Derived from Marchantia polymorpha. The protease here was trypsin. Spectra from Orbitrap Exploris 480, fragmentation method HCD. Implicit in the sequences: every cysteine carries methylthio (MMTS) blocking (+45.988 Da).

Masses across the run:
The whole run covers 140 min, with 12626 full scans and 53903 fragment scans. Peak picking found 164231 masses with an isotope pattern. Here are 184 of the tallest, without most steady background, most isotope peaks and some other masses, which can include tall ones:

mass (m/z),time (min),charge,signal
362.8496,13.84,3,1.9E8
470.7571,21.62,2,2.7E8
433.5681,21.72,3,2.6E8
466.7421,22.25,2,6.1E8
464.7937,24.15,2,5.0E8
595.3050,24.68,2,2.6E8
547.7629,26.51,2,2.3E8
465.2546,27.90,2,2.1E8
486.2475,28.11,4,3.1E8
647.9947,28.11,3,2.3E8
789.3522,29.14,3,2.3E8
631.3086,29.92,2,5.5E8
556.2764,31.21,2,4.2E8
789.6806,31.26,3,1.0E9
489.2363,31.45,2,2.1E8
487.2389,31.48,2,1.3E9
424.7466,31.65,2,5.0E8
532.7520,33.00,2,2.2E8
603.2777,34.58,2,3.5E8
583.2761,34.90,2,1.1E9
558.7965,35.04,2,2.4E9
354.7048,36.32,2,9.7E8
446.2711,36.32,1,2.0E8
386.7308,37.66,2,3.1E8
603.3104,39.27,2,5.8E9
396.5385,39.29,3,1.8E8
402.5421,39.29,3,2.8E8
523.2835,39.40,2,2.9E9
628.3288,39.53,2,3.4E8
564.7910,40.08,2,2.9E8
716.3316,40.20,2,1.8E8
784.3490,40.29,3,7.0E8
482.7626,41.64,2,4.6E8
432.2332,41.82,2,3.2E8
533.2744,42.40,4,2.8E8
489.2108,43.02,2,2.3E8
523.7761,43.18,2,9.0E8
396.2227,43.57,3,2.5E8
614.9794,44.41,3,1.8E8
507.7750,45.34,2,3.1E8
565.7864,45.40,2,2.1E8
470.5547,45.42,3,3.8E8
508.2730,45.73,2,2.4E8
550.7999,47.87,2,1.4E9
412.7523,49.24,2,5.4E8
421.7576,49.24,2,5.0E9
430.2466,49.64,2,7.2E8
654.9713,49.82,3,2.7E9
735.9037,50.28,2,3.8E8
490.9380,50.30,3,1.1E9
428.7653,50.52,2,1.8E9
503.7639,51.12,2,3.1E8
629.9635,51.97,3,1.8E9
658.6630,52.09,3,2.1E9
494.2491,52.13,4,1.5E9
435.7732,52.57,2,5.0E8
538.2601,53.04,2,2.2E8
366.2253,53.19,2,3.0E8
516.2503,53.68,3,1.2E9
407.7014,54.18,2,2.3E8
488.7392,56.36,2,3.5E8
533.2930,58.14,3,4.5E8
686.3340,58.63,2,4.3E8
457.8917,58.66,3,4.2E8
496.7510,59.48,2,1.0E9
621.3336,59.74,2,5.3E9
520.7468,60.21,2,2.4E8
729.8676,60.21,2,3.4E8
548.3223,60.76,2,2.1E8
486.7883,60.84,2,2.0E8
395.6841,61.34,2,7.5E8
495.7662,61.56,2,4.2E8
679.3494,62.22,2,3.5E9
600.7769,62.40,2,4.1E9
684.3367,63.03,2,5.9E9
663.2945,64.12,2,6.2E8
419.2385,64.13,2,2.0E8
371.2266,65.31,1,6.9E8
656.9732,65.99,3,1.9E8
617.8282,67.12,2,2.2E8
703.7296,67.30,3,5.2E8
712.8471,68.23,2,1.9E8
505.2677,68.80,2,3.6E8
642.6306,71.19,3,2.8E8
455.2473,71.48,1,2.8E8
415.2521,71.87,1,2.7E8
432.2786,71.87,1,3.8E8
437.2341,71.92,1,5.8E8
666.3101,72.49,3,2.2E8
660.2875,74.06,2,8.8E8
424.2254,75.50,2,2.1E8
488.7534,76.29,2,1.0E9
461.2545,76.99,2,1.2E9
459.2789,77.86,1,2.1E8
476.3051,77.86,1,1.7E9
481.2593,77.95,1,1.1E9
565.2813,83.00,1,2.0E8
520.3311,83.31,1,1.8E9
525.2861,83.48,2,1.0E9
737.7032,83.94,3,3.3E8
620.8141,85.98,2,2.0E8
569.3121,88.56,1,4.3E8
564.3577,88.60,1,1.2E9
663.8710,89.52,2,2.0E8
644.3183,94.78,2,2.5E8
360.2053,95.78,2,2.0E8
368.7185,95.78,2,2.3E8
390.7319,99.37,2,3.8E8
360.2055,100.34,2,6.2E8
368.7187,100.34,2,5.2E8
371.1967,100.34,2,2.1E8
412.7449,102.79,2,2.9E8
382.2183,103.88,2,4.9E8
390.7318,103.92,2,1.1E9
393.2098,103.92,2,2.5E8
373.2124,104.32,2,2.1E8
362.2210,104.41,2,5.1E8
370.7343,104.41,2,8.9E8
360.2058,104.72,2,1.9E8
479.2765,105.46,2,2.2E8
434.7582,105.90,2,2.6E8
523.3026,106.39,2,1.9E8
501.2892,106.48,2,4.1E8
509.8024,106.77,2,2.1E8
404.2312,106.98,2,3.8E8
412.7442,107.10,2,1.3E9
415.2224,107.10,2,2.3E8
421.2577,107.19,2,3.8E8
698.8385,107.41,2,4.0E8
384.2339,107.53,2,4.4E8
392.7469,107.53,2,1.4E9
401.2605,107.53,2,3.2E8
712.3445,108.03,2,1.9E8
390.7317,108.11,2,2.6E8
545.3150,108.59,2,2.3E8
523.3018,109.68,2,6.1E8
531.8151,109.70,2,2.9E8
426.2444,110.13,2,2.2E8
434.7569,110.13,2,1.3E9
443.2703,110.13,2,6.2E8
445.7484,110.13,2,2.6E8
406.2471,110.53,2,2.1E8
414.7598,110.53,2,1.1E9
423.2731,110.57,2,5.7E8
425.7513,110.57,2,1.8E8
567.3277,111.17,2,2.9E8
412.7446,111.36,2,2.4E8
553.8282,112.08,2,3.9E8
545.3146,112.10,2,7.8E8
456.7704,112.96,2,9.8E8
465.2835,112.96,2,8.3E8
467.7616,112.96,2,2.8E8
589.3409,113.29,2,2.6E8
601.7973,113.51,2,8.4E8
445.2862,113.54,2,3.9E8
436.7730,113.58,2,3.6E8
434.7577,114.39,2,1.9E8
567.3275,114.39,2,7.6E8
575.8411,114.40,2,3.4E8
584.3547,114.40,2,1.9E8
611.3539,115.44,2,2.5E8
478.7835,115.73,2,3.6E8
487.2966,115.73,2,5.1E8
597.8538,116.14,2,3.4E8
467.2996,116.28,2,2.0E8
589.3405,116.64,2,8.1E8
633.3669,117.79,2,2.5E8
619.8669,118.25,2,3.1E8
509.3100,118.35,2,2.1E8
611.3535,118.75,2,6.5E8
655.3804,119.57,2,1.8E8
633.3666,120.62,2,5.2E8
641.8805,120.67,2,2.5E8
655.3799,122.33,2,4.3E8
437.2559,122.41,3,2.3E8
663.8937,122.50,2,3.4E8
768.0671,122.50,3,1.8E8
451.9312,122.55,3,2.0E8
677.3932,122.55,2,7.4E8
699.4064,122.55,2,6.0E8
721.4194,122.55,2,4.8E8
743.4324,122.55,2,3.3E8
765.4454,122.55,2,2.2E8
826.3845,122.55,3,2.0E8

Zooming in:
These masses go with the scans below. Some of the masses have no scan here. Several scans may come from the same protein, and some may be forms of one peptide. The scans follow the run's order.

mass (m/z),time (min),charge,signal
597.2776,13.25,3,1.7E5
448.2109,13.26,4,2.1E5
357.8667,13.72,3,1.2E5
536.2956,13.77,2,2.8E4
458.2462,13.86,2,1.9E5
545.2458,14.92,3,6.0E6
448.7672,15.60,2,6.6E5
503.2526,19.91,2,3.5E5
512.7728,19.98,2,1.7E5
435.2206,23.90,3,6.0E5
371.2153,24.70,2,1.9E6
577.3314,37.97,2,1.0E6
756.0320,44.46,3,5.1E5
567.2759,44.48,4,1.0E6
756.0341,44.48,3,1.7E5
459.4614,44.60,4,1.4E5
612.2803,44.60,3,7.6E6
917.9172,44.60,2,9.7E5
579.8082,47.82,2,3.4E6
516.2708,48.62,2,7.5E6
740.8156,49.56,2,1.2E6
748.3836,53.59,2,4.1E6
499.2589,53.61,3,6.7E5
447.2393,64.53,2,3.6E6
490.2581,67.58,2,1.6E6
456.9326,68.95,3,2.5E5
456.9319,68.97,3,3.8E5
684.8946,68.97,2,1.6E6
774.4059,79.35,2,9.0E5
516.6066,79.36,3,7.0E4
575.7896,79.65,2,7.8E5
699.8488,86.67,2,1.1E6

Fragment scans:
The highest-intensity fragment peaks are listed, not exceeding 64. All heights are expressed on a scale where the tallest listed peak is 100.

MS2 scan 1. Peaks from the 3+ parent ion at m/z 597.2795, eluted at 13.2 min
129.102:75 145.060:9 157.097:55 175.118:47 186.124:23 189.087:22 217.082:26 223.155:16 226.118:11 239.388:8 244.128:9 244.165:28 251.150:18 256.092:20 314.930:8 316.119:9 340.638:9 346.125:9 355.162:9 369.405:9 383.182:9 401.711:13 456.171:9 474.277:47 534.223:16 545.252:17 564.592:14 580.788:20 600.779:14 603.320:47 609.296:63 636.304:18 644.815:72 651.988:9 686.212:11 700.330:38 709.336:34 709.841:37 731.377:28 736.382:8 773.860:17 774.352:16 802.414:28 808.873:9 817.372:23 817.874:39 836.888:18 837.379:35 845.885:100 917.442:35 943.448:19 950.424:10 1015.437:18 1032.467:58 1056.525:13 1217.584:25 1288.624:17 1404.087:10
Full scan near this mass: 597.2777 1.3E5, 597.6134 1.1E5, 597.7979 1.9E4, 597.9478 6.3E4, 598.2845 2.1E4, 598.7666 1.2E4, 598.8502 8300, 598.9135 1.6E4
Plausible peptides:
1. VGSEEAGKDDAQEGNKR [99%]
Protein: Tudor domain-containing protein (Mp_3g13850, A0AAF6B0I8)
Fragment assignments: 175.118 (y1) | 474.277 (y4) | 603.320 (y5) | 731.377 (y6) | 802.414 (y7) | 401.711 (y7++) | 917.442 (y8) | 1032.467 (y9) | 580.788 (y10++) | 1217.584 (y11) | 609.296 (y11++) | 1288.624 (y12) | 644.815 (y12++) | 709.336 (y13++) | 773.860 (y14++) | 817.372 (y15++) | 545.252 (y15+++) | 845.885 (y16++) | 157.097 (b2) | 244.128 (b3) | 1015.437 (y9-NH3) | 600.779 (y11-NH3++) | 636.304 (y12-NH3++) | 700.330 (y13-H2O++) | 226.118 (b3-H2O) | 355.162 (b4-H2O) | 129.102 (a2) | 145.060 (int GS) | 186.124 (int GK) | 189.087 (int SE-CO) | 217.082 (int SE) | 346.125 (int SEE) | 709.841 (y13++ isotope) | 817.874 (y15++ isotope)

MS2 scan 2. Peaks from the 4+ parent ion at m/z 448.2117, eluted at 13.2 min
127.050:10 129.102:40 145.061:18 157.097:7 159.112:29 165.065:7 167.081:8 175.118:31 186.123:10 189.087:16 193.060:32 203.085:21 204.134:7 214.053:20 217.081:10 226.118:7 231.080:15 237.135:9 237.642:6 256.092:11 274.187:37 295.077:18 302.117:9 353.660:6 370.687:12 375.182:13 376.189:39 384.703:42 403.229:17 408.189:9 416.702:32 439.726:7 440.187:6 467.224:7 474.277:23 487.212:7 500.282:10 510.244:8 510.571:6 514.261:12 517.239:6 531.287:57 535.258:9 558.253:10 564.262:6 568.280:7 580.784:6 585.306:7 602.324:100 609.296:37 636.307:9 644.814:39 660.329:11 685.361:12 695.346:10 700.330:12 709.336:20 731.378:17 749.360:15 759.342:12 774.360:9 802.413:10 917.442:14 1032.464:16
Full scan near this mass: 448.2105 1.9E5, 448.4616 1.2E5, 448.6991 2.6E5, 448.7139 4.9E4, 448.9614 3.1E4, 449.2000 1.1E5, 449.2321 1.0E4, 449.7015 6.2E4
Same neutral mass as scan 1, at another charge and at about the same time. Recurring here: that scan's y6, y7, y8, y9, y10++, y11++, y12++ and y13++.
Plausible peptides:
1. VGSEEAGKDDAQEGNKR [99%]
Protein: Tudor domain-containing protein (Mp_3g13850, A0AAF6B0I8)
Fragment assignments: 175.118 (y1) | 474.277 (y4) | 237.642 (y4++) | 731.378 (y6) | 802.413 (y7) | 917.442 (y8) | 1032.464 (y9) | 580.784 (y10++) | 609.296 (y11++) | 644.814 (y12++) | 709.336 (y13++) | 564.262 (y16+++) | 157.097 (b2) | 585.306 (y5-H2O) | 636.307 (y12-NH3++) | 700.330 (y13-H2O++) | 226.118 (b3-H2O) | 129.102 (a2)

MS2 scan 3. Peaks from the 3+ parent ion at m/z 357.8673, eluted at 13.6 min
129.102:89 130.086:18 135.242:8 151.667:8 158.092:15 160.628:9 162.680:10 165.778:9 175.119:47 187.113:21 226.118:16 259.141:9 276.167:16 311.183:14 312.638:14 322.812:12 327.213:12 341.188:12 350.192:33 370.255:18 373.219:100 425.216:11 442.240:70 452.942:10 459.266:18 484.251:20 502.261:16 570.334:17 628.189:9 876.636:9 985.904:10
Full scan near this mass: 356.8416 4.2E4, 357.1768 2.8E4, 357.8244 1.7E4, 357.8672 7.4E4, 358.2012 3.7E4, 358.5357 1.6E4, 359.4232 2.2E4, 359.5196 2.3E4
Plausible peptides:
1. RLGDKEPTR [99%]
Protein: ABC transporter domain-containing protein (AXG93_531s1170, A0A176VP08)
Fragment assignments: 175.119 (y1) | 276.167 (y2) | 373.219 (y3) | 187.113 (y3++) | 502.261 (y4) | 327.213 (b3) | 442.240 (b4) | 570.334 (b5) | 350.192 (b6++) | 158.092 (y1-NH3) | 259.141 (y2-NH3) | 484.251 (y4-H2O) | 425.216 (b4-NH3) | 341.188 (b6-H2O++)

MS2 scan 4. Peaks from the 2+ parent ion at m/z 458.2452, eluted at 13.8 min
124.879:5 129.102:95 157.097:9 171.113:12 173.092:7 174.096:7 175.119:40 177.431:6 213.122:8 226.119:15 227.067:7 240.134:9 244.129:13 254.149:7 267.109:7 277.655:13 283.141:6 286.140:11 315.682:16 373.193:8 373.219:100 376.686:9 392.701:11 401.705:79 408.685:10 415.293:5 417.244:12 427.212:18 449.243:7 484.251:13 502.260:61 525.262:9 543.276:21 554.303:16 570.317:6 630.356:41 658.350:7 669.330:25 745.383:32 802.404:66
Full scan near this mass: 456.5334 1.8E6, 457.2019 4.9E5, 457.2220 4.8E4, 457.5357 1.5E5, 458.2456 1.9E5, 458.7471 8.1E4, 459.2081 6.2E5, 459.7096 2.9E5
Against scan 3, this peptide measures about 156.10 Da lighter. The peaks in common include that scan's y1, y3 and y4. Moved by the same mass: scan 3's b3 to 171.113 (b2 here), b4 to 286.140 (b3 here).
Plausible peptides:
1. LGDKEPTR [99%]
Protein: ABC transporter domain-containing protein (AXG93_531s1170, A0A176VP08)
Fragment assignments: 175.119 (y1) | 373.219 (y3) | 502.260 (y4) | 630.356 (y5) | 315.682 (y5++) | 745.383 (y6) | 373.193 (y6++) | 802.404 (y7) | 401.705 (y7++) | 171.113 (b2) | 286.140 (b3) | 543.276 (b5) | 484.251 (y4-H2O) | 392.701 (y7-H2O++) | 525.262 (b5-H2O) | 449.243 (prec-H2O++) | 244.129 (int DK)

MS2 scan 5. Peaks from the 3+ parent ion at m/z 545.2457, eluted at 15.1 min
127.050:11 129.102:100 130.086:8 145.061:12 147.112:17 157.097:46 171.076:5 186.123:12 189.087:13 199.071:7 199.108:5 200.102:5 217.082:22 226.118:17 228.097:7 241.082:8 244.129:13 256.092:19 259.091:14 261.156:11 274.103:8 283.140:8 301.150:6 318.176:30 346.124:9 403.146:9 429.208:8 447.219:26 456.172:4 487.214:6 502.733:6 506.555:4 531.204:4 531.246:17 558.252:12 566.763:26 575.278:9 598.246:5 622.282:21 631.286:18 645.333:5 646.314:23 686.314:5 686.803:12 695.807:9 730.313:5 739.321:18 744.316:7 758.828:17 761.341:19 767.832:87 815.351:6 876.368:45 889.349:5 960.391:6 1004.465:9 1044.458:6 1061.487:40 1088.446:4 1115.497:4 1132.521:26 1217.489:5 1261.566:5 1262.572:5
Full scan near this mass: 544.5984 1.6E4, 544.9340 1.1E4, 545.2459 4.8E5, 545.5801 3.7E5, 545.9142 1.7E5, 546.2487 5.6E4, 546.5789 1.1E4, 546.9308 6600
Compared with scan 1, the neutral mass is about 156.10 Da lighter. The peaks in common include scan 1's b2 and b3. Moved by the same mass: scan 1's y4 to 318.176 (y3 here), y5 to 447.219 (y4 here), y6 to 575.278 (y5 here), y7 to 646.314 (y6 here), y8 to 761.341 (y7 here).
Plausible peptides:
1. VGSEEAGKDDAQEGNK [99%]
Protein: Tudor domain-containing protein (Mp_3g13850, A0AAF6B0I8)
Fragment assignments: 147.112 (y1) | 261.156 (y2) | 318.176 (y3) | 447.219 (y4) | 575.278 (y5) | 646.314 (y6) | 761.341 (y7) | 876.368 (y8) | 1004.465 (y9) | 502.733 (y9++) | 1061.487 (y10) | 531.246 (y10++) | 1132.521 (y11) | 566.763 (y11++) | 1261.566 (y12) | 631.286 (y12++) | 695.807 (y13++) | 739.321 (y14++) | 767.832 (y15++) | 157.097 (b2) | 244.129 (b3) | 744.316 (b15++) | 130.086 (y1-NH3) | 301.150 (y3-NH3) | 429.208 (y4-H2O) | 558.252 (y5-NH3) | 1044.458 (y10-NH3) | 1115.497 (y11-NH3) | 622.282 (y12-H2O++) | 686.803 (y13-H2O++) | 730.313 (y14-H2O++) | 758.828 (y15-H2O++) | 226.118 (b3-H2O) | 129.102 (a2) | 127.050 (int GS-H2O) | 145.061 (int GS) | 186.123 (int GK) | 189.087 (int SE-CO) | 199.071 (int SE-H2O) | 200.102 (int AQ) | 217.082 (int SE) | 241.082 (int EE-H2O) | 256.092 (int GSE-H2O) | 259.091 (int EE) | 274.103 (int GSE) | 346.124 (int SEE) | 403.146 (int GSEE) | 1262.572 (y12 isotope)

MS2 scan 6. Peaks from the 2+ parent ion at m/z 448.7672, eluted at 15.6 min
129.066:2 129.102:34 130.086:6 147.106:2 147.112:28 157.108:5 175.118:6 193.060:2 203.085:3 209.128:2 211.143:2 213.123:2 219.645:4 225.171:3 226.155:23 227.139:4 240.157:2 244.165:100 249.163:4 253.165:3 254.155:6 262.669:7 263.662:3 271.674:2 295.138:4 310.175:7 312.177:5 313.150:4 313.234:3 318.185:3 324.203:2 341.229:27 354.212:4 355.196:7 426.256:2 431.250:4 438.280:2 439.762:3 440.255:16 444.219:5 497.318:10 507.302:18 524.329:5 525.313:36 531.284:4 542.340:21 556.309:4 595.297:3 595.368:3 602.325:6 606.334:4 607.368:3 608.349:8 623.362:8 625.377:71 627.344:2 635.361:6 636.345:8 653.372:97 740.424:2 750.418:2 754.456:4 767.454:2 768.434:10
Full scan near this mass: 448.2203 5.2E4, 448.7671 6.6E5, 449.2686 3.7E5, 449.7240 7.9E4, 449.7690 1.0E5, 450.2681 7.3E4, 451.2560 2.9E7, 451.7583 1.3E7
Plausible peptides:
1. RLAPSQPK [99%]
Protein: Tudor domain-containing protein (Mp_3g13850, A0AAF6B0I8)
Fragment assignments: 147.112 (y1) | 244.165 (y2) | 556.309 (y5) | 627.344 (y6) | 740.424 (y7) | 341.229 (b3) | 438.280 (b4) | 219.645 (b4++) | 525.313 (b5) | 653.372 (b6) | 750.418 (b7) | 129.102 (y1-H2O) | 130.086 (y1-NH3) | 226.155 (y2-H2O) | 227.139 (y2-NH3) | 354.212 (y3-H2O) | 355.196 (y3-NH3) | 253.165 (b2-NH3) | 324.203 (b3-NH3) | 507.302 (b5-H2O) | 254.155 (b5-H2O++) | 635.361 (b6-H2O) | 636.345 (b6-NH3) | 318.185 (b6-H2O++) | 313.234 (a3) | 497.318 (a5) | 625.377 (a6) | 439.762 (prec-H2O++) | 440.255 (prec-NH3++) | 295.138 (int PSQ-H2O) | 313.150 (int PSQ)

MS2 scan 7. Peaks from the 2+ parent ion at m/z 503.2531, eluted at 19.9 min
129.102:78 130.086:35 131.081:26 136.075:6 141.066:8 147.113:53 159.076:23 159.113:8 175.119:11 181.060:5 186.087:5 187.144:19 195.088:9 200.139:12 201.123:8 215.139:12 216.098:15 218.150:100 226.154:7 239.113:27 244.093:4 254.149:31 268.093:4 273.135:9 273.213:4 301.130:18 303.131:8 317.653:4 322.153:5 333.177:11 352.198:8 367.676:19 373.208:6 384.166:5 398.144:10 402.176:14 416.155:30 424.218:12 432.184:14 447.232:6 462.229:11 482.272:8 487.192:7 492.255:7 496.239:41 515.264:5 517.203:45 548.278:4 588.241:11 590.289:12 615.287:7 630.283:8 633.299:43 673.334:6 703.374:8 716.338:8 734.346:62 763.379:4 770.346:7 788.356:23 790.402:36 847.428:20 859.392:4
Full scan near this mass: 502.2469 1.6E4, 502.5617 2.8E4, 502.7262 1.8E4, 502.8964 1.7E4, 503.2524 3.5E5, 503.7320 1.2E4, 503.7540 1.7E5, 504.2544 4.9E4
Plausible peptides:
1. GTITHYDAK [99%]
Protein: Tudor domain-containing protein (Mp_3g13850, A0AAF6B0I8)
Fragment assignments: 147.113 (y1) | 218.150 (y2) | 333.177 (y3) | 496.239 (y4) | 633.299 (y5) | 734.346 (y6) | 367.676 (y6++) | 847.428 (y7) | 424.218 (y7++) | 159.076 (b2) | 373.208 (b4) | 673.334 (b6) | 788.356 (b7) | 859.392 (b8) | 129.102 (y1-H2O) | 130.086 (y1-NH3) | 200.139 (y2-H2O) | 201.123 (y2-NH3) | 615.287 (y5-H2O) | 716.338 (y6-H2O) | 141.066 (b2-H2O) | 254.149 (b3-H2O) | 492.255 (b5-H2O) | 770.346 (b7-H2O) | 131.081 (a2) | 187.144 (int TI-CO) | 215.139 (int TI) | 239.113 (int TH) | 273.135 (int HY-CO) | 301.130 (int HY) | 352.198 (int ITH) | 384.166 (int THY-H2O) | 402.176 (int THY) | 416.155 (int HYD) | 487.192 (int HYDA) | 515.264 (int ITHY) | 517.203 (int THYD) | 136.075 (Imm-Y)

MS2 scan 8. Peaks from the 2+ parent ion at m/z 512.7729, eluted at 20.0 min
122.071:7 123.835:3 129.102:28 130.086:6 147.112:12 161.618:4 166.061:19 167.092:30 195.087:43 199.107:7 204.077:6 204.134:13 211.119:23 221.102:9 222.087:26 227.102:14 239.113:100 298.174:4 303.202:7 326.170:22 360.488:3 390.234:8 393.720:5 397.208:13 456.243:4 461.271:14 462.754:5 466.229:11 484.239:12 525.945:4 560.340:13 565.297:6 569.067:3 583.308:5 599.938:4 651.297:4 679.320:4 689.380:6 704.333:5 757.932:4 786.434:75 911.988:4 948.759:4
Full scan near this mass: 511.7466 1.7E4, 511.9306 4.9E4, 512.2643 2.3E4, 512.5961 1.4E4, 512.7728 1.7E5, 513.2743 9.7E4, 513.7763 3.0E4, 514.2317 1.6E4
Plausible peptides:
1. THPEVASVGK [99%]
Protein: Dihydrolipoyl dehydrogenase (AXG93_2015s1160, A0A176W2X0)
Fragment assignments: 147.112 (y1) | 204.134 (y2) | 303.202 (y3) | 390.234 (y4) | 461.271 (y5) | 560.340 (y6) | 689.380 (y7) | 786.434 (y8) | 393.720 (y8++) | 239.113 (b2) | 129.102 (y1-H2O) | 130.086 (y1-NH3) | 221.102 (b2-H2O) | 704.333 (b7-H2O) | 211.119 (a2) | 199.107 (int PE-CO) | 227.102 (int PE) | 326.170 (int PEV) | 397.208 (int PEVA) | 484.239 (int PEVAS) | 583.308 (int PEVASV)

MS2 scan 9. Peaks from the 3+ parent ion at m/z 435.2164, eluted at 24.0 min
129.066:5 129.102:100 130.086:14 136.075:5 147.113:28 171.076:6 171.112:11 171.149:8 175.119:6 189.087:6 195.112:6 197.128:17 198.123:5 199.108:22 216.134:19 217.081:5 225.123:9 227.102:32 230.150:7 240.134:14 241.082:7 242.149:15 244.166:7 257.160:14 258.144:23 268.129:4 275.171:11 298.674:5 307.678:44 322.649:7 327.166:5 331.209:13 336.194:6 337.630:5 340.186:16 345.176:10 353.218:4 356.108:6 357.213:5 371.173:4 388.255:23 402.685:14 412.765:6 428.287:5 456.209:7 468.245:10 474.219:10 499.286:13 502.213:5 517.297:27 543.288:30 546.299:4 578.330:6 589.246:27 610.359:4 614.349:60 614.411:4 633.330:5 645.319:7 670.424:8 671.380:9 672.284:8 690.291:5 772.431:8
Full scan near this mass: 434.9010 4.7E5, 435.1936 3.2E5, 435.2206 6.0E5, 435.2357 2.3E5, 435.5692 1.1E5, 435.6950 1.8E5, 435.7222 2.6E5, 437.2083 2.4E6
Plausible peptides:
1. SKEEDTPELQK [99%]
Protein: Tudor domain-containing protein (Mp_3g13850, A0AAF6B0I8)
Fragment assignments: 147.113 (y1) | 275.171 (y2) | 388.255 (y3) | 517.297 (y4) | 614.349 (y5) | 307.678 (y5++) | 216.134 (b2) | 345.176 (b3) | 474.219 (b4) | 589.246 (b5) | 690.291 (b6) | 129.102 (y1-H2O) | 130.086 (y1-NH3) | 257.160 (y2-H2O) | 258.144 (y2-NH3) | 499.286 (y4-H2O) | 298.674 (y5-H2O++) | 198.123 (b2-H2O) | 199.108 (b2-NH3) | 327.166 (b3-H2O) | 456.209 (b4-H2O) | 672.284 (b6-H2O) | 189.087 (int DT-CO) | 217.081 (int DT) | 227.102 (int PE) | 242.149 (int LQ) | 340.186 (int PEL) | 468.245 (int PELQ) | 502.213 (int KEED)

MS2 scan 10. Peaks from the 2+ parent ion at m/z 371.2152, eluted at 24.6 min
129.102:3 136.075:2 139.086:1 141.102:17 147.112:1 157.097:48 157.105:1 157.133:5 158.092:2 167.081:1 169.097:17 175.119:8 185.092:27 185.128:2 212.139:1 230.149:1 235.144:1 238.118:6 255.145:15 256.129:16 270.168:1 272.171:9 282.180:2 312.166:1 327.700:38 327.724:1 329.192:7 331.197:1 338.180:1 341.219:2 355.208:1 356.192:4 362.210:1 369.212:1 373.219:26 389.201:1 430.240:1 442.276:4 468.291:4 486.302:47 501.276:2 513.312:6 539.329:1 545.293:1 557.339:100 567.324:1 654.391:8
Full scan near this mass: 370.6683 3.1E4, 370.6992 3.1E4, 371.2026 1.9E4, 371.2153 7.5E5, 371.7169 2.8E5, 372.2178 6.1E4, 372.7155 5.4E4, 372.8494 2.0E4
Plausible peptides:
1. SPAITPR [99%]
Protein: Tudor domain-containing protein (Mp_3g13850, A0AAF6B0I8)
Fragment assignments: 175.119 (y1) | 272.171 (y2) | 373.219 (y3) | 486.302 (y4) | 557.339 (y5) | 654.391 (y6) | 327.700 (y6++) | 185.092 (b2) | 256.129 (b3) | 369.212 (b4) | 158.092 (y1-NH3) | 255.145 (y2-NH3) | 355.208 (y3-H2O) | 356.192 (y3-NH3) | 468.291 (y4-H2O) | 235.144 (y4-NH3++) | 539.329 (y5-H2O) | 270.168 (y5-H2O++) | 167.081 (b2-H2O) | 238.118 (b3-H2O) | 157.097 (a2) | 341.219 (a4) | 362.210 (prec-H2O++) | 141.102 (int PA-CO) | 157.133 (int AI-CO) | 169.097 (int PA) | 185.128 (int AI) | 282.180 (int PAI)

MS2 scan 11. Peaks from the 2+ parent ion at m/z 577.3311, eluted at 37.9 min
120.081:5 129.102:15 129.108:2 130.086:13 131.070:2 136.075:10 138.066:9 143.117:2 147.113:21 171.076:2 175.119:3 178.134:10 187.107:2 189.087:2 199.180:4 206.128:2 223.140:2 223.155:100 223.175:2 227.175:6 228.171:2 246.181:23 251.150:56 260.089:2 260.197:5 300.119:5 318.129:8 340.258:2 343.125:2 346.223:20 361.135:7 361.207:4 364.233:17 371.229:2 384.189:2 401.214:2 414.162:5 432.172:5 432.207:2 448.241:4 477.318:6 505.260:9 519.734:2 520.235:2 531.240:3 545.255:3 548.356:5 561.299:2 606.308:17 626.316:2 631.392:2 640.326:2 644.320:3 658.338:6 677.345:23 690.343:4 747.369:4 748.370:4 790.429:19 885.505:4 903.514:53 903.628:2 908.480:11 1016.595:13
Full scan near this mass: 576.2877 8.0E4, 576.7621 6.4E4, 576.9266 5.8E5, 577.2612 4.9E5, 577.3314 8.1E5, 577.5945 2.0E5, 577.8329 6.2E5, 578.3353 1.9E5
Plausible peptides:
1. HIIIATGSDVK [99%]
Protein: Dihydrolipoyl dehydrogenase (AXG93_2015s1160, A0A176W2X0)
Fragment assignments: 147.113 (y1) | 246.181 (y2) | 361.207 (y3) | 448.241 (y4) | 505.260 (y5) | 606.308 (y6) | 677.345 (y7) | 790.429 (y8) | 903.514 (y9) | 1016.595 (y10) | 251.150 (b2) | 364.233 (b3) | 477.318 (b4) | 548.356 (b5) | 908.480 (b9) | 129.102 (y1-H2O) | 130.086 (y1-NH3) | 228.171 (y2-H2O) | 885.505 (y9-H2O) | 346.223 (b3-H2O) | 631.392 (b6-H2O) | 223.155 (a2) | 199.180 (int II-CO) | 227.175 (int II) | 260.089 (int GSD) | 340.258 (int III) | 361.135 (int TGSD)

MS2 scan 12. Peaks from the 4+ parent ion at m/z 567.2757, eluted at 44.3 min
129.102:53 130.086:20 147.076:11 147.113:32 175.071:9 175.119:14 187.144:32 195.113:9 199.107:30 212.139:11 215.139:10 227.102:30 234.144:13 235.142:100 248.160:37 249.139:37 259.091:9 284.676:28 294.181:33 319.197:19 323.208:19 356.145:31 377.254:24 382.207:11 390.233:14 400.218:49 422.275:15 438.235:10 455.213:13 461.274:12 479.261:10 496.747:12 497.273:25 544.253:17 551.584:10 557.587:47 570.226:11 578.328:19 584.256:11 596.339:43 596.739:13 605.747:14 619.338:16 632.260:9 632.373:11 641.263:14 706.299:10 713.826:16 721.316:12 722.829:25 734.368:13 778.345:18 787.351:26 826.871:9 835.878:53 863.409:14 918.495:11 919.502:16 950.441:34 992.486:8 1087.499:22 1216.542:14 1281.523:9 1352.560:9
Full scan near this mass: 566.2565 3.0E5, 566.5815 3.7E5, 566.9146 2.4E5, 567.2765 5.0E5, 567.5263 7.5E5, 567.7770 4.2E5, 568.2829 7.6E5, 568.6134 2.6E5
Plausible peptides:
1. SSKPPVPEEVEHSEDSAAAATK [99%]
Protein: Tudor domain-containing protein (Mp_3g13850, A0AAF6B0I8)
Fragment assignments: 147.113 (y1) | 248.160 (y2) | 319.197 (y3) | 390.233 (y4) | 461.274 (y5) | 619.338 (y7) | 734.368 (y8) | 863.409 (y9) | 950.441 (y10) | 1087.499 (y11) | 544.253 (y11++) | 1216.542 (y12) | 722.829 (y14++) | 787.351 (y15++) | 835.878 (y16++) | 557.587 (y16+++) | 175.071 (b2) | 400.218 (b4) | 497.273 (b5) | 249.139 (b5++) | 596.339 (b6) | 129.102 (y1-H2O) | 130.086 (y1-NH3) | 713.826 (y14-H2O++) | 778.345 (y15-H2O++) | 826.871 (y16-H2O++) | 382.207 (b4-H2O) | 479.261 (b5-H2O) | 578.328 (b6-H2O) | 147.076 (a2) | 195.113 (int PP) | 199.107 (int PE-CO) | 227.102 (int PE) | 259.091 (int EE) | 294.181 (int PPV) | 323.208 (int KPP) | 356.145 (int PEE) | 422.275 (int KPPV) | 455.213 (int VPEE) | 584.256 (int PEEVE) | 721.316 (int PEEVEH)

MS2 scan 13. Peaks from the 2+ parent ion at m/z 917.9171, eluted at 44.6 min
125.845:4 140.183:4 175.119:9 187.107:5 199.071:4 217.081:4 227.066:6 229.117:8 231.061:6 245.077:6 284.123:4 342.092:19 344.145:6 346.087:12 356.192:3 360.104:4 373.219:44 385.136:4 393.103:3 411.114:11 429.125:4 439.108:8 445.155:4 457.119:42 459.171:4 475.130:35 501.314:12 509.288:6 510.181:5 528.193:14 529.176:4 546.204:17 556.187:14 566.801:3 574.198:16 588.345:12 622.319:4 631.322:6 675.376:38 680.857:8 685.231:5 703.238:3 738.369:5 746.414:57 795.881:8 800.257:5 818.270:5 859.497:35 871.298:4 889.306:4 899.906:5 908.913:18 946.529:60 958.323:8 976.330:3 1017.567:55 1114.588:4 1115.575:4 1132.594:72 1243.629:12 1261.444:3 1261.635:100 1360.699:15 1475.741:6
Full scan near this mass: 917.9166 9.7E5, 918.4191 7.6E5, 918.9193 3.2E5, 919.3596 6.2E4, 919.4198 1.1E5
Plausible peptides:
1. EDDDVEDASLASSKPTR [99%]
Protein: Tudor domain-containing protein (Mp_3g13850, A0AAF6B0I8)
Fragment assignments: 175.119 (y1) | 373.219 (y3) | 501.314 (y4) | 588.345 (y5) | 675.376 (y6) | 746.414 (y7) | 859.497 (y8) | 946.529 (y9) | 1017.567 (y10) | 509.288 (y10++) | 1132.594 (y11) | 566.801 (y11++) | 1261.635 (y12) | 631.322 (y12++) | 1360.699 (y13) | 680.857 (y13++) | 1475.741 (y14) | 738.369 (y14++) | 795.881 (y15++) | 245.077 (b2) | 360.104 (b3) | 475.130 (b4) | 574.198 (b5) | 703.238 (b6) | 818.270 (b7) | 889.306 (b8) | 976.330 (b9) | 356.192 (y3-NH3) | 1114.588 (y11-H2O) | 1115.575 (y11-NH3) | 1243.629 (y12-H2O) | 622.319 (y12-H2O++) | 227.066 (b2-H2O) | 342.092 (b3-H2O) | 457.119 (b4-H2O) | 556.187 (b5-H2O) | 685.231 (b6-H2O) | 800.257 (b7-H2O) | 871.298 (b8-H2O) | 958.323 (b9-H2O) | 217.081 (a2) | 546.204 (a5) | 908.913 (prec-H2O++) | 229.117 (int VE) | 231.061 (int DD) | 344.145 (int DVE) | 346.087 (int DDD) | 445.155 (int DDDV) | 459.171 (int DDVE)

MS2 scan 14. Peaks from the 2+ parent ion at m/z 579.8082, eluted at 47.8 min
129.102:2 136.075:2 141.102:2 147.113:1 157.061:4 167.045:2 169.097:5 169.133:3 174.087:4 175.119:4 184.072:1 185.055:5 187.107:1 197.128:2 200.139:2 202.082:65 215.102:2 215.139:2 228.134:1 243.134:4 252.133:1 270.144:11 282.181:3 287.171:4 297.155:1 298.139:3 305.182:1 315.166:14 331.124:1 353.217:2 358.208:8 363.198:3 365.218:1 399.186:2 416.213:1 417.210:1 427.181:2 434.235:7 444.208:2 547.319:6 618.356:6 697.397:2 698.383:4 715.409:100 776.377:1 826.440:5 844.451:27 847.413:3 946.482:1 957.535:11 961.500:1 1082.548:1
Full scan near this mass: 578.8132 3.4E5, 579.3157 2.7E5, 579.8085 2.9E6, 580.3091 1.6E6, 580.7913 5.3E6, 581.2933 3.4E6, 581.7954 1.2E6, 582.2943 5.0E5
Plausible peptides:
1. SNIEPALASTR [99%]
Protein: ABC transporter domain-containing protein (AXG93_531s1170, A0A176VP08)
Fragment assignments: 175.119 (y1) | 363.198 (y3) | 434.235 (y4) | 547.319 (y5) | 618.356 (y6) | 715.409 (y7) | 358.208 (y7++) | 844.451 (y8) | 957.535 (y9) | 202.082 (b2) | 315.166 (b3) | 444.208 (b4) | 417.210 (y4-NH3) | 697.397 (y7-H2O) | 698.383 (y7-NH3) | 826.440 (y8-H2O) | 184.072 (b2-H2O) | 185.055 (b2-NH3) | 297.155 (b3-H2O) | 298.139 (b3-NH3) | 427.181 (b4-NH3) | 174.087 (a2) | 287.171 (a3) | 416.213 (a4) | 141.102 (int PA-CO) | 169.097 (int PA) | 200.139 (int NI-CO) | 215.139 (int IE-CO) | 228.134 (int NI) | 243.134 (int IE) | 282.181 (int PAL) | 353.217 (int PALA)

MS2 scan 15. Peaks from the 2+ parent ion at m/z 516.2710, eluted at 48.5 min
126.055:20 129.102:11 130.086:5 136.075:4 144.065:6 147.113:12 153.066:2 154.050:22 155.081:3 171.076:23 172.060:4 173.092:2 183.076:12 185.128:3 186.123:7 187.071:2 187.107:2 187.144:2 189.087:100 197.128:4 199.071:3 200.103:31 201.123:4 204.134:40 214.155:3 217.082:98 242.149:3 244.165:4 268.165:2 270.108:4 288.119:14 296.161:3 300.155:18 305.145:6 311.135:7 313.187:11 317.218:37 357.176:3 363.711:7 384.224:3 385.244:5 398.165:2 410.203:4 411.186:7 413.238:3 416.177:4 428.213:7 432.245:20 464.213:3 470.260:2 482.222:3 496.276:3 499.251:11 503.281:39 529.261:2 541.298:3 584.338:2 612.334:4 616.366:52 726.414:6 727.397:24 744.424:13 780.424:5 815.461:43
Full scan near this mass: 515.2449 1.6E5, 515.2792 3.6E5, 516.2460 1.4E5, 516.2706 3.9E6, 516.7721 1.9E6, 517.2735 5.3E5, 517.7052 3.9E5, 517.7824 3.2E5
Plausible peptides:
1. SEAQLADIGK [99%]
Protein: Tudor domain-containing protein (Mp_3g13850, A0AAF6B0I8)
Fragment assignments: 147.113 (y1) | 204.134 (y2) | 317.218 (y3) | 432.245 (y4) | 503.281 (y5) | 616.366 (y6) | 744.424 (y7) | 815.461 (y8) | 217.082 (b2) | 288.119 (b3) | 416.177 (b4) | 529.261 (b5) | 129.102 (y1-H2O) | 130.086 (y1-NH3) | 186.123 (y2-H2O) | 187.107 (y2-NH3) | 726.414 (y7-H2O) | 727.397 (y7-NH3) | 363.711 (y7-H2O++) | 199.071 (b2-H2O) | 270.108 (b3-H2O) | 398.165 (b4-H2O) | 189.087 (a2) | 185.128 (int LA) | 187.071 (int AD) | 200.103 (int AQ) | 214.155 (int QL-CO) | 242.149 (int QL) | 300.155 (int LAD) | 313.187 (int AQL) | 357.176 (int ADIG) | 384.224 (int AQLA) | 413.238 (int LADI) | 428.213 (int QLAD)

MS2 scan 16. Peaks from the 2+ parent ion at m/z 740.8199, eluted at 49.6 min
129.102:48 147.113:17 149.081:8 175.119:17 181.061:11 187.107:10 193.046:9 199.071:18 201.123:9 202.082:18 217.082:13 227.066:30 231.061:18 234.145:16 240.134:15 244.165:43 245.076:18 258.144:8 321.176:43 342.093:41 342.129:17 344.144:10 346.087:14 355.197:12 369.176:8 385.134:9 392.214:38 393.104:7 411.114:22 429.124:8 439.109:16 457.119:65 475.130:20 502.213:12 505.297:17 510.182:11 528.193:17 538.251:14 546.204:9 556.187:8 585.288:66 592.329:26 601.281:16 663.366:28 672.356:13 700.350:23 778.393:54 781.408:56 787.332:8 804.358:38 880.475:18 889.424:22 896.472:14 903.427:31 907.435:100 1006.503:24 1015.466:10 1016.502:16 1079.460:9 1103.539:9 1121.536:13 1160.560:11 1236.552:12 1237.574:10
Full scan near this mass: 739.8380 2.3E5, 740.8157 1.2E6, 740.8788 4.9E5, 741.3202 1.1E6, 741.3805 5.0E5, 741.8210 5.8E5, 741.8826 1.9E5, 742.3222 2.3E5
Against scan 13, the neutral mass is about 354.19 Da lighter. Recurring here: that scan's b2 and b4. Moved by the same mass: scan 13's y5 to 234.145 (y2 here), y6 to 321.176 (y3 here), y7 to 392.214 (y4 here), y8 to 505.297 (y5 here), y9 to 592.329 (y6 here).
Plausible peptides:
1. EDDDVEDASLASSK [99%]
Protein: Tudor domain-containing protein (Mp_3g13850, A0AAF6B0I8)
Fragment assignments: 147.113 (y1) | 234.145 (y2) | 321.176 (y3) | 392.214 (y4) | 505.297 (y5) | 592.329 (y6) | 663.366 (y7) | 778.393 (y8) | 907.435 (y9) | 1006.503 (y10) | 1121.536 (y11) | 1236.552 (y12) | 245.076 (b2) | 475.130 (b4) | 129.102 (y1-H2O) | 889.424 (y9-H2O) | 227.066 (b2-H2O) | 342.093 (b3-H2O) | 457.119 (b4-H2O) | 556.187 (b5-H2O) | 217.082 (a2) | 201.123 (int SL) | 231.061 (int DD) | 344.144 (int DVE) | 346.087 (int DDD)

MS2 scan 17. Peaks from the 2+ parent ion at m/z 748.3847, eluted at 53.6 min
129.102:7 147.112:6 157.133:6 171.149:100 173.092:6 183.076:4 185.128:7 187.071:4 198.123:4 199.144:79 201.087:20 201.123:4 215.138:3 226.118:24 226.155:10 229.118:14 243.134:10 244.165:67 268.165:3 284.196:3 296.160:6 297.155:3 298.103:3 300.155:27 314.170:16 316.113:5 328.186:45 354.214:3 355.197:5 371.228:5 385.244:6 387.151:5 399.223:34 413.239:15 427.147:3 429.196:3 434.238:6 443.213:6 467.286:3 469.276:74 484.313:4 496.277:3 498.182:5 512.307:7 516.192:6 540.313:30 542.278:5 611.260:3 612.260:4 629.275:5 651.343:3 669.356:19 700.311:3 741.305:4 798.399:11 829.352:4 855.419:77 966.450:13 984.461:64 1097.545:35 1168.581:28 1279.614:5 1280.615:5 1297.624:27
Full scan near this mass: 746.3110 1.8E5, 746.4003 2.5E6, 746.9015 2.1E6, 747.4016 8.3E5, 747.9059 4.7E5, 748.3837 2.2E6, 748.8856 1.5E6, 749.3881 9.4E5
Plausible peptides:
1. VVEALEGEEAPQPK [99%]
Protein: Tudor domain-containing protein (Mp_3g13850, A0AAF6B0I8)
Fragment assignments: 147.112 (y1) | 244.165 (y2) | 469.276 (y4) | 540.313 (y5) | 669.356 (y6) | 798.399 (y7) | 855.419 (y8) | 984.461 (y9) | 1097.545 (y10) | 1168.581 (y11) | 1297.624 (y12) | 199.144 (b2) | 328.186 (b3) | 399.223 (b4) | 512.307 (b5) | 129.102 (y1-H2O) | 226.155 (y2-H2O) | 354.214 (y3-H2O) | 355.197 (y3-NH3) | 651.343 (y6-H2O) | 966.450 (y9-H2O) | 1279.614 (y12-H2O) | 171.149 (a2) | 371.228 (a4) | 484.313 (a5) | 157.133 (int AL-CO) | 173.092 (int EA-CO) | 183.076 (int EA-H2O) | 185.128 (int AL) | 187.071 (int EG) | 198.123 (int PQ-CO) | 201.087 (int EA) | 201.123 (int VE-CO) | 215.138 (int LE-CO) | 226.118 (int PQ) | 229.118 (int VE) | 243.134 (int LE) | 296.160 (int EAL-H2O) | 297.155 (int APQ) | 298.103 (int EGE-H2O) | 300.155 (int VEA) | 314.170 (int EAL) | 316.113 (int EGE) | 387.151 (int GEEA) | 413.239 (int VEAL) | 429.196 (int LEGE) | 443.213 (int EALE) | 1280.615 (y12-H2O isotope)

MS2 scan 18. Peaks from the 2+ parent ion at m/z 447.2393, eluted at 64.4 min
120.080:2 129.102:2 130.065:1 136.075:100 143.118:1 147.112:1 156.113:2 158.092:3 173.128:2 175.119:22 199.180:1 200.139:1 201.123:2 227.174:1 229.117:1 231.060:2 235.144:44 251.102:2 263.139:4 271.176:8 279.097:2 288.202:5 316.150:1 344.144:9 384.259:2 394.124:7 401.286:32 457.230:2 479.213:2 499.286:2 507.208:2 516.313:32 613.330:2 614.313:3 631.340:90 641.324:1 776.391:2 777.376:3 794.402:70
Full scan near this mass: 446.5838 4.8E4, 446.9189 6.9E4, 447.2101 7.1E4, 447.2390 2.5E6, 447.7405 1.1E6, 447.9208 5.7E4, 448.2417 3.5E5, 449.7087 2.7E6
Plausible peptides:
1. VYDDLLR [99%]
Protein: ABC transporter domain-containing protein (AXG93_531s1170, A0A176VP08)
Fragment assignments: 175.119 (y1) | 288.202 (y2) | 401.286 (y3) | 516.313 (y4) | 631.340 (y5) | 794.402 (y6) | 263.139 (b2) | 158.092 (y1-NH3) | 271.176 (y2-NH3) | 384.259 (y3-NH3) | 499.286 (y4-NH3) | 613.330 (y5-H2O) | 614.313 (y5-NH3) | 776.391 (y6-H2O) | 777.376 (y6-NH3) | 235.144 (a2) | 199.180 (int LL-CO) | 201.123 (int DL-CO) | 227.174 (int LL) | 229.117 (int DL) | 231.060 (int DD) | 251.102 (int YD-CO) | 279.097 (int YD) | 344.144 (int DDL) | 394.124 (int YDD) | 457.230 (int DDLL) | 507.208 (int YDDL) | 136.075 (Imm-Y)

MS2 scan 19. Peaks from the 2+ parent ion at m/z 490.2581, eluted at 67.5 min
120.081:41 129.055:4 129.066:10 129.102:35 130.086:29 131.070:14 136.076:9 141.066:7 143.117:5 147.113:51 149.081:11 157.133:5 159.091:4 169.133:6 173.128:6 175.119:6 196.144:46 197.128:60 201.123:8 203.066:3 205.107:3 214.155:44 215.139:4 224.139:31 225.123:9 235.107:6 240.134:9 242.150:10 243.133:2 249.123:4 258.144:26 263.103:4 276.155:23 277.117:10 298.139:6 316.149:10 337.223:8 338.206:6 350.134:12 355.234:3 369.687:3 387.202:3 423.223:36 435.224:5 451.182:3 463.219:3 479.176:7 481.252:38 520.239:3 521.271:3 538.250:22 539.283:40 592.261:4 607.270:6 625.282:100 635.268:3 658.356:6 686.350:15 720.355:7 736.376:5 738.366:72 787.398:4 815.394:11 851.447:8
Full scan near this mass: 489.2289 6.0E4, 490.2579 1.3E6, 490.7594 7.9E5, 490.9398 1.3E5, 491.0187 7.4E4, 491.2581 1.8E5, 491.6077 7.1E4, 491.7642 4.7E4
Plausible peptides:
1. QLLSDFEK [99%]
Protein: ABC transporter domain-containing protein (AXG93_531s1170, A0A176VP08)
Fragment assignments: 147.113 (y1) | 276.155 (y2) | 423.223 (y3) | 538.250 (y4) | 625.282 (y5) | 738.366 (y6) | 369.687 (y6++) | 851.447 (y7) | 242.150 (b2) | 355.234 (b3) | 129.102 (y1-H2O) | 130.086 (y1-NH3) | 258.144 (y2-H2O) | 520.239 (y4-H2O) | 607.270 (y5-H2O) | 720.355 (y6-H2O) | 224.139 (b2-H2O) | 225.123 (b2-NH3) | 337.223 (b3-H2O) | 338.206 (b3-NH3) | 539.283 (b5-H2O) | 686.350 (b6-H2O) | 815.394 (b7-H2O) | 214.155 (a2) | 481.252 (prec-H2O++) | 173.128 (int LS-CO) | 201.123 (int LS) | 203.066 (int SD) | 235.107 (int DF-CO) | 249.123 (int FE-CO) | 263.103 (int DF) | 277.117 (int FE) | 298.139 (int LSD-H2O) | 316.149 (int LSD) | 350.134 (int SDF) | 463.219 (int LSDF) | 479.176 (int SDFE) | 120.081 (Imm-F)

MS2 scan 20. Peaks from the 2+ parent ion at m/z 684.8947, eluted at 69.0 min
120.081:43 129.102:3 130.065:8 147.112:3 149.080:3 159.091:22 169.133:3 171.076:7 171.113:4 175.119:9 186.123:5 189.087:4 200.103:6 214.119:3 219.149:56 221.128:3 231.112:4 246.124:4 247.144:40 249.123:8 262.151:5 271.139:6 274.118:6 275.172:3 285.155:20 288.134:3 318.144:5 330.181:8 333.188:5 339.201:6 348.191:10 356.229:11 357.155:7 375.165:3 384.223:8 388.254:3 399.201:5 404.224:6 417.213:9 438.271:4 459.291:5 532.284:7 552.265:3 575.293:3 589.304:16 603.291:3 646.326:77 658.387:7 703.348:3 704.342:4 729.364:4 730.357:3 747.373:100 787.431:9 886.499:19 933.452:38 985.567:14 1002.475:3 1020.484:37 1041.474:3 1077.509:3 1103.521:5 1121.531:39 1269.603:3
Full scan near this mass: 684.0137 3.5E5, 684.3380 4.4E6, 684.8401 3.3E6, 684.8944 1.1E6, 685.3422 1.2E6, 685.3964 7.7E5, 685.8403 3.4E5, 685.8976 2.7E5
Plausible peptides:
1. LGNVVVEAQALQK [90%]
Protein: ABC transporter domain-containing protein (AXG93_531s1170, A0A176VP08)
Fragment assignments: 147.112 (y1) | 275.172 (y2) | 388.254 (y3) | 459.291 (y4) | 658.387 (y6) | 787.431 (y7) | 886.499 (y8) | 985.567 (y9) | 171.113 (b2) | 285.155 (b3) | 384.223 (b4) | 129.102 (y1-H2O) | 356.229 (a4)
Likely also present: VFTSWTGGGAAASR (2+), giving 175.119 (y1) | 247.144 (b2) | 262.151 (y2) | 333.188 (y3) | 348.191 (b3) | 404.224 (y4) | 532.284 (y6) | 589.304 (y7) | 646.326 (y8) | 747.373 (y9) | 933.452 (y10) | 1020.484 (y11) | 1121.531 (y12)

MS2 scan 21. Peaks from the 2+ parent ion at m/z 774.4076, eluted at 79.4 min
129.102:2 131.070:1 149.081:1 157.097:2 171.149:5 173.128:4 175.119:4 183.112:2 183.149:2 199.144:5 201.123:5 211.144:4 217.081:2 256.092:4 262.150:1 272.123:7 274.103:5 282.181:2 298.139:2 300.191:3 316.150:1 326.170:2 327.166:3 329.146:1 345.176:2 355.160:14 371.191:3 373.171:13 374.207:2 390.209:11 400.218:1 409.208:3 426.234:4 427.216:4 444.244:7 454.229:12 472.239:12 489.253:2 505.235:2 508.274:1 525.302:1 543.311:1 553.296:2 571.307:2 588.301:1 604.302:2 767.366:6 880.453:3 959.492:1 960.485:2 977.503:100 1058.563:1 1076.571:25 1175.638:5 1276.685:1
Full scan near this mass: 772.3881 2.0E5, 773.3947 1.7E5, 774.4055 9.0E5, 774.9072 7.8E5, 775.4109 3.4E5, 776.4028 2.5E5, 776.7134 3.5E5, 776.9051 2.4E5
Plausible peptides:
1. VGDTVVPLYVDQSR [99%]
Protein: ABC transporter domain-containing protein (AXG93_531s1170, A0A176VP08)
Fragment assignments: 175.119 (y1) | 262.150 (y2) | 390.209 (y3) | 505.235 (y4) | 604.302 (y5) | 767.366 (y6) | 880.453 (y7) | 977.503 (y8) | 489.253 (y8++) | 1076.571 (y9) | 1175.638 (y10) | 1276.685 (y11) | 157.097 (b2) | 272.123 (b3) | 373.171 (b4) | 472.239 (b5) | 571.307 (b6) | 959.492 (y8-H2O) | 960.485 (y8-NH3) | 1058.563 (y9-H2O) | 355.160 (b4-H2O) | 454.229 (b5-H2O) | 553.296 (b6-H2O) | 129.102 (a2) | 345.176 (a4) | 444.244 (a5) | 543.311 (a6) | 171.149 (int VV-CO) | 173.128 (int TV-CO) | 183.112 (int TV-H2O) | 183.149 (int PL-CO) | 199.144 (int VV) | 201.123 (int TV) | 211.144 (int PL) | 217.081 (int DT) | 256.092 (int GDT-H2O) | 274.103 (int GDT) | 282.181 (int TVV-H2O) | 298.139 (int DTV-H2O) | 300.191 (int TVV) | 316.150 (int DTV) | 374.207 (int PLY) | 588.301 (int PLYVD)

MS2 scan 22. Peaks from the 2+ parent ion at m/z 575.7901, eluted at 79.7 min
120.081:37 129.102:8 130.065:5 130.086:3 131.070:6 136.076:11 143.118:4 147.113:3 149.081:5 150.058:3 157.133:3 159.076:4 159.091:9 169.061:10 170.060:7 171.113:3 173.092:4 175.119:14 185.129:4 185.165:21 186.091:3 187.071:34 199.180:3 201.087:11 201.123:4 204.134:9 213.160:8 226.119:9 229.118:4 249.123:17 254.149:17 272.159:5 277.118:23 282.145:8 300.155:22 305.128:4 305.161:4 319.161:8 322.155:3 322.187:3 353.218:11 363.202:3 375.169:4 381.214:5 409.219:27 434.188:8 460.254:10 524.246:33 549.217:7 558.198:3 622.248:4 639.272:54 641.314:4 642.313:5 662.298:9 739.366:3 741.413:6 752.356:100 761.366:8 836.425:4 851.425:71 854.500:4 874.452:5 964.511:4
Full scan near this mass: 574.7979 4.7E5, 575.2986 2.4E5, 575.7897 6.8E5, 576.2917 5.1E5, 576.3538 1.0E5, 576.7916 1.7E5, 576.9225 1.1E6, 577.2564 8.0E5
Plausible peptides:
1. EGIVLDDSFR [99%]
Protein: Uncharacterized protein (AXG93_1027s1030, A0A176W3B3)
Fragment assignments: 175.119 (y1) | 322.187 (y2) | 409.219 (y3) | 524.246 (y4) | 639.272 (y5) | 752.356 (y6) | 851.425 (y7) | 964.511 (y8) | 187.071 (b2) | 300.155 (b3) | 305.161 (y2-NH3) | 622.248 (y5-NH3) | 169.061 (b2-H2O) | 282.145 (b3-H2O) | 381.214 (b4-H2O) | 159.076 (a2) | 272.159 (a3) | 143.118 (int GI-CO) | 171.113 (int GI) | 185.165 (int IV-CO) | 201.123 (int LD-CO) | 213.160 (int IV) | 229.118 (int LD) | 120.081 (Imm-F)

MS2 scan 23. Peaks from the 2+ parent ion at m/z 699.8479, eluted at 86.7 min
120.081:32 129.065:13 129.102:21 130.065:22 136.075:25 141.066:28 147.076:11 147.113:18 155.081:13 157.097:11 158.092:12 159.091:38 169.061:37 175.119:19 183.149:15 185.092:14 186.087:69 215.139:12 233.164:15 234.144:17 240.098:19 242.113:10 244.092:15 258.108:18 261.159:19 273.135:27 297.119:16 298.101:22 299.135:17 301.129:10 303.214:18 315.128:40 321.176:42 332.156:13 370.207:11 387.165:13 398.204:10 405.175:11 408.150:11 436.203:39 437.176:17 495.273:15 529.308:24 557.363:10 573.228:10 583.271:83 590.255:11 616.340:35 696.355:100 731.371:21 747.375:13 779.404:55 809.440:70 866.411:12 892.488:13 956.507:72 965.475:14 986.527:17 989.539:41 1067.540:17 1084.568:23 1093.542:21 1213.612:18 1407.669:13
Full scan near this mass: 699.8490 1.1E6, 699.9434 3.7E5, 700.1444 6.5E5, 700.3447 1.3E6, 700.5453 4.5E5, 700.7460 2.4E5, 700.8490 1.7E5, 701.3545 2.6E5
Plausible peptides:
1. ANEQFIIFDSSK [99%]
Protein: Tudor domain-containing protein (Mp_3g13850, A0AAF6B0I8)
Fragment assignments: 147.113 (y1) | 234.144 (y2) | 321.176 (y3) | 436.203 (y4) | 583.271 (y5) | 696.355 (y6) | 809.440 (y7) | 956.507 (y8) | 1084.568 (y9) | 1213.612 (y10) | 186.087 (b2) | 315.128 (b3) | 590.255 (b5) | 129.102 (y1-H2O) | 1067.540 (y9-NH3) | 169.061 (b2-NH3) | 297.119 (b3-H2O) | 298.101 (b3-NH3) | 573.228 (b5-NH3) | 158.092 (a2) | 233.164 (int FI-CO) | 240.098 (int EQ-H2O) | 244.092 (int NE) | 258.108 (int EQ) | 261.159 (int FI) | 387.165 (int EQF-H2O) | 405.175 (int EQF) | 120.081 (Imm-F)

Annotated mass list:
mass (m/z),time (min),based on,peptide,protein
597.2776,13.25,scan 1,VGSEEAGKDDAQEGNKR,Tudor domain-containing protein (A0AAF6B0I8)
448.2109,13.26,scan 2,VGSEEAGKDDAQEGNKR,Tudor domain-containing protein (A0AAF6B0I8)
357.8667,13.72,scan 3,RLGDKEPTR,ABC transporter domain-containing protein (A0A176VP08)
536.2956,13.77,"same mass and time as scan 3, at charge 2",RLGDKEPTR,ABC transporter domain-containing protein (A0A176VP08)
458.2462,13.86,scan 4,LGDKEPTR,ABC transporter domain-containing protein (A0A176VP08)
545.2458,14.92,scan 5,VGSEEAGKDDAQEGNK,Tudor domain-containing protein (A0AAF6B0I8)
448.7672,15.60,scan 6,RLAPSQPK,Tudor domain-containing protein (A0AAF6B0I8)
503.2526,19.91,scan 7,GTITHYDAK,Tudor domain-containing protein (A0AAF6B0I8)
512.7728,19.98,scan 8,THPEVASVGK,Dihydrolipoyl dehydrogenase (A0A176W2X0)
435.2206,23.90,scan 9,SKEEDTPELQK,Tudor domain-containing protein (A0AAF6B0I8)
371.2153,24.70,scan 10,SPAITPR,Tudor domain-containing protein (A0AAF6B0I8)
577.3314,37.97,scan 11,HIIIATGSDVK,Dihydrolipoyl dehydrogenase (A0A176W2X0)
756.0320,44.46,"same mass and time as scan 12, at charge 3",SSKPPVPEEVEHSEDSAAAATK,Tudor domain-containing protein (A0AAF6B0I8)
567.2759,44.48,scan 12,SSKPPVPEEVEHSEDSAAAATK,Tudor domain-containing protein (A0AAF6B0I8)
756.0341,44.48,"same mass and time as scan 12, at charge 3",SSKPPVPEEVEHSEDSAAAATK,Tudor domain-containing protein (A0AAF6B0I8)
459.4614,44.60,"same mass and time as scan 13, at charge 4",EDDDVEDASLASSKPTR,Tudor domain-containing protein (A0AAF6B0I8)
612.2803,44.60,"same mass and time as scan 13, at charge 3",EDDDVEDASLASSKPTR,Tudor domain-containing protein (A0AAF6B0I8)
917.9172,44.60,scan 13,EDDDVEDASLASSKPTR,Tudor domain-containing protein (A0AAF6B0I8)
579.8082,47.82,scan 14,SNIEPALASTR,ABC transporter domain-containing protein (A0A176VP08)
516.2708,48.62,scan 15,SEAQLADIGK,Tudor domain-containing protein (A0AAF6B0I8)
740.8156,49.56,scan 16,EDDDVEDASLASSK,Tudor domain-containing protein (A0AAF6B0I8)
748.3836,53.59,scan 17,VVEALEGEEAPQPK,Tudor domain-containing protein (A0AAF6B0I8)
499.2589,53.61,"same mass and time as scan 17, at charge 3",VVEALEGEEAPQPK,Tudor domain-containing protein (A0AAF6B0I8)
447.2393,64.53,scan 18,VYDDLLR,ABC transporter domain-containing protein (A0A176VP08)
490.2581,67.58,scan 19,QLLSDFEK,ABC transporter domain-containing protein (A0A176VP08)
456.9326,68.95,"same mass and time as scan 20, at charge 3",LGNVVVEAQALQK,ABC transporter domain-containing protein (A0A176VP08)
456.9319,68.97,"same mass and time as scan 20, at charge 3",LGNVVVEAQALQK,ABC transporter domain-containing protein (A0A176VP08)
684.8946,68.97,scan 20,LGNVVVEAQALQK,ABC transporter domain-containing protein (A0A176VP08)
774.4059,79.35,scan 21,VGDTVVPLYVDQSR,ABC transporter domain-containing protein (A0A176VP08)
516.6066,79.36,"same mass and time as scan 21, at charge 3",VGDTVVPLYVDQSR,ABC transporter domain-containing protein (A0A176VP08)
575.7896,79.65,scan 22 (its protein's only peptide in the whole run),EGIVLDDSFR,Uncharacterized protein (A0A176W3B3) (rests on one peptide)
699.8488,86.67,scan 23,ANEQFIIFDSSK,Tudor domain-containing protein (A0AAF6B0I8)

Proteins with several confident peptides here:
- Scans 1, 2, 5, 6, 7, 9, 10, 12, 13, 15, 16, 17 and 23: 12 peptides of Tudor domain-containing protein (Mp_3g13850, A0AAF6B0I8). These scans cover residues 5-22, 511-521, 1094-1107, 1187-1203, 1243-1264, 1309-1325, 1332-1338, 1385-1393 and 1412-1423 of its 1900 residues.
- Scans 3, 4, 14, 18, 19, 20 and 21: 7 peptides of ABC transporter domain-containing protein (AXG93_531s1170, A0A176VP08). These scans cover residues 188-206, 393-399, 421-433, 484-497 and 639-647 of its 654 residues.
- Scans 8 and 11: 2 peptides of Dihydrolipoyl dehydrogenase (AXG93_2015s1160, A0A176W2X0). These scans cover residues 191-201 and 406-415 of its 519 residues.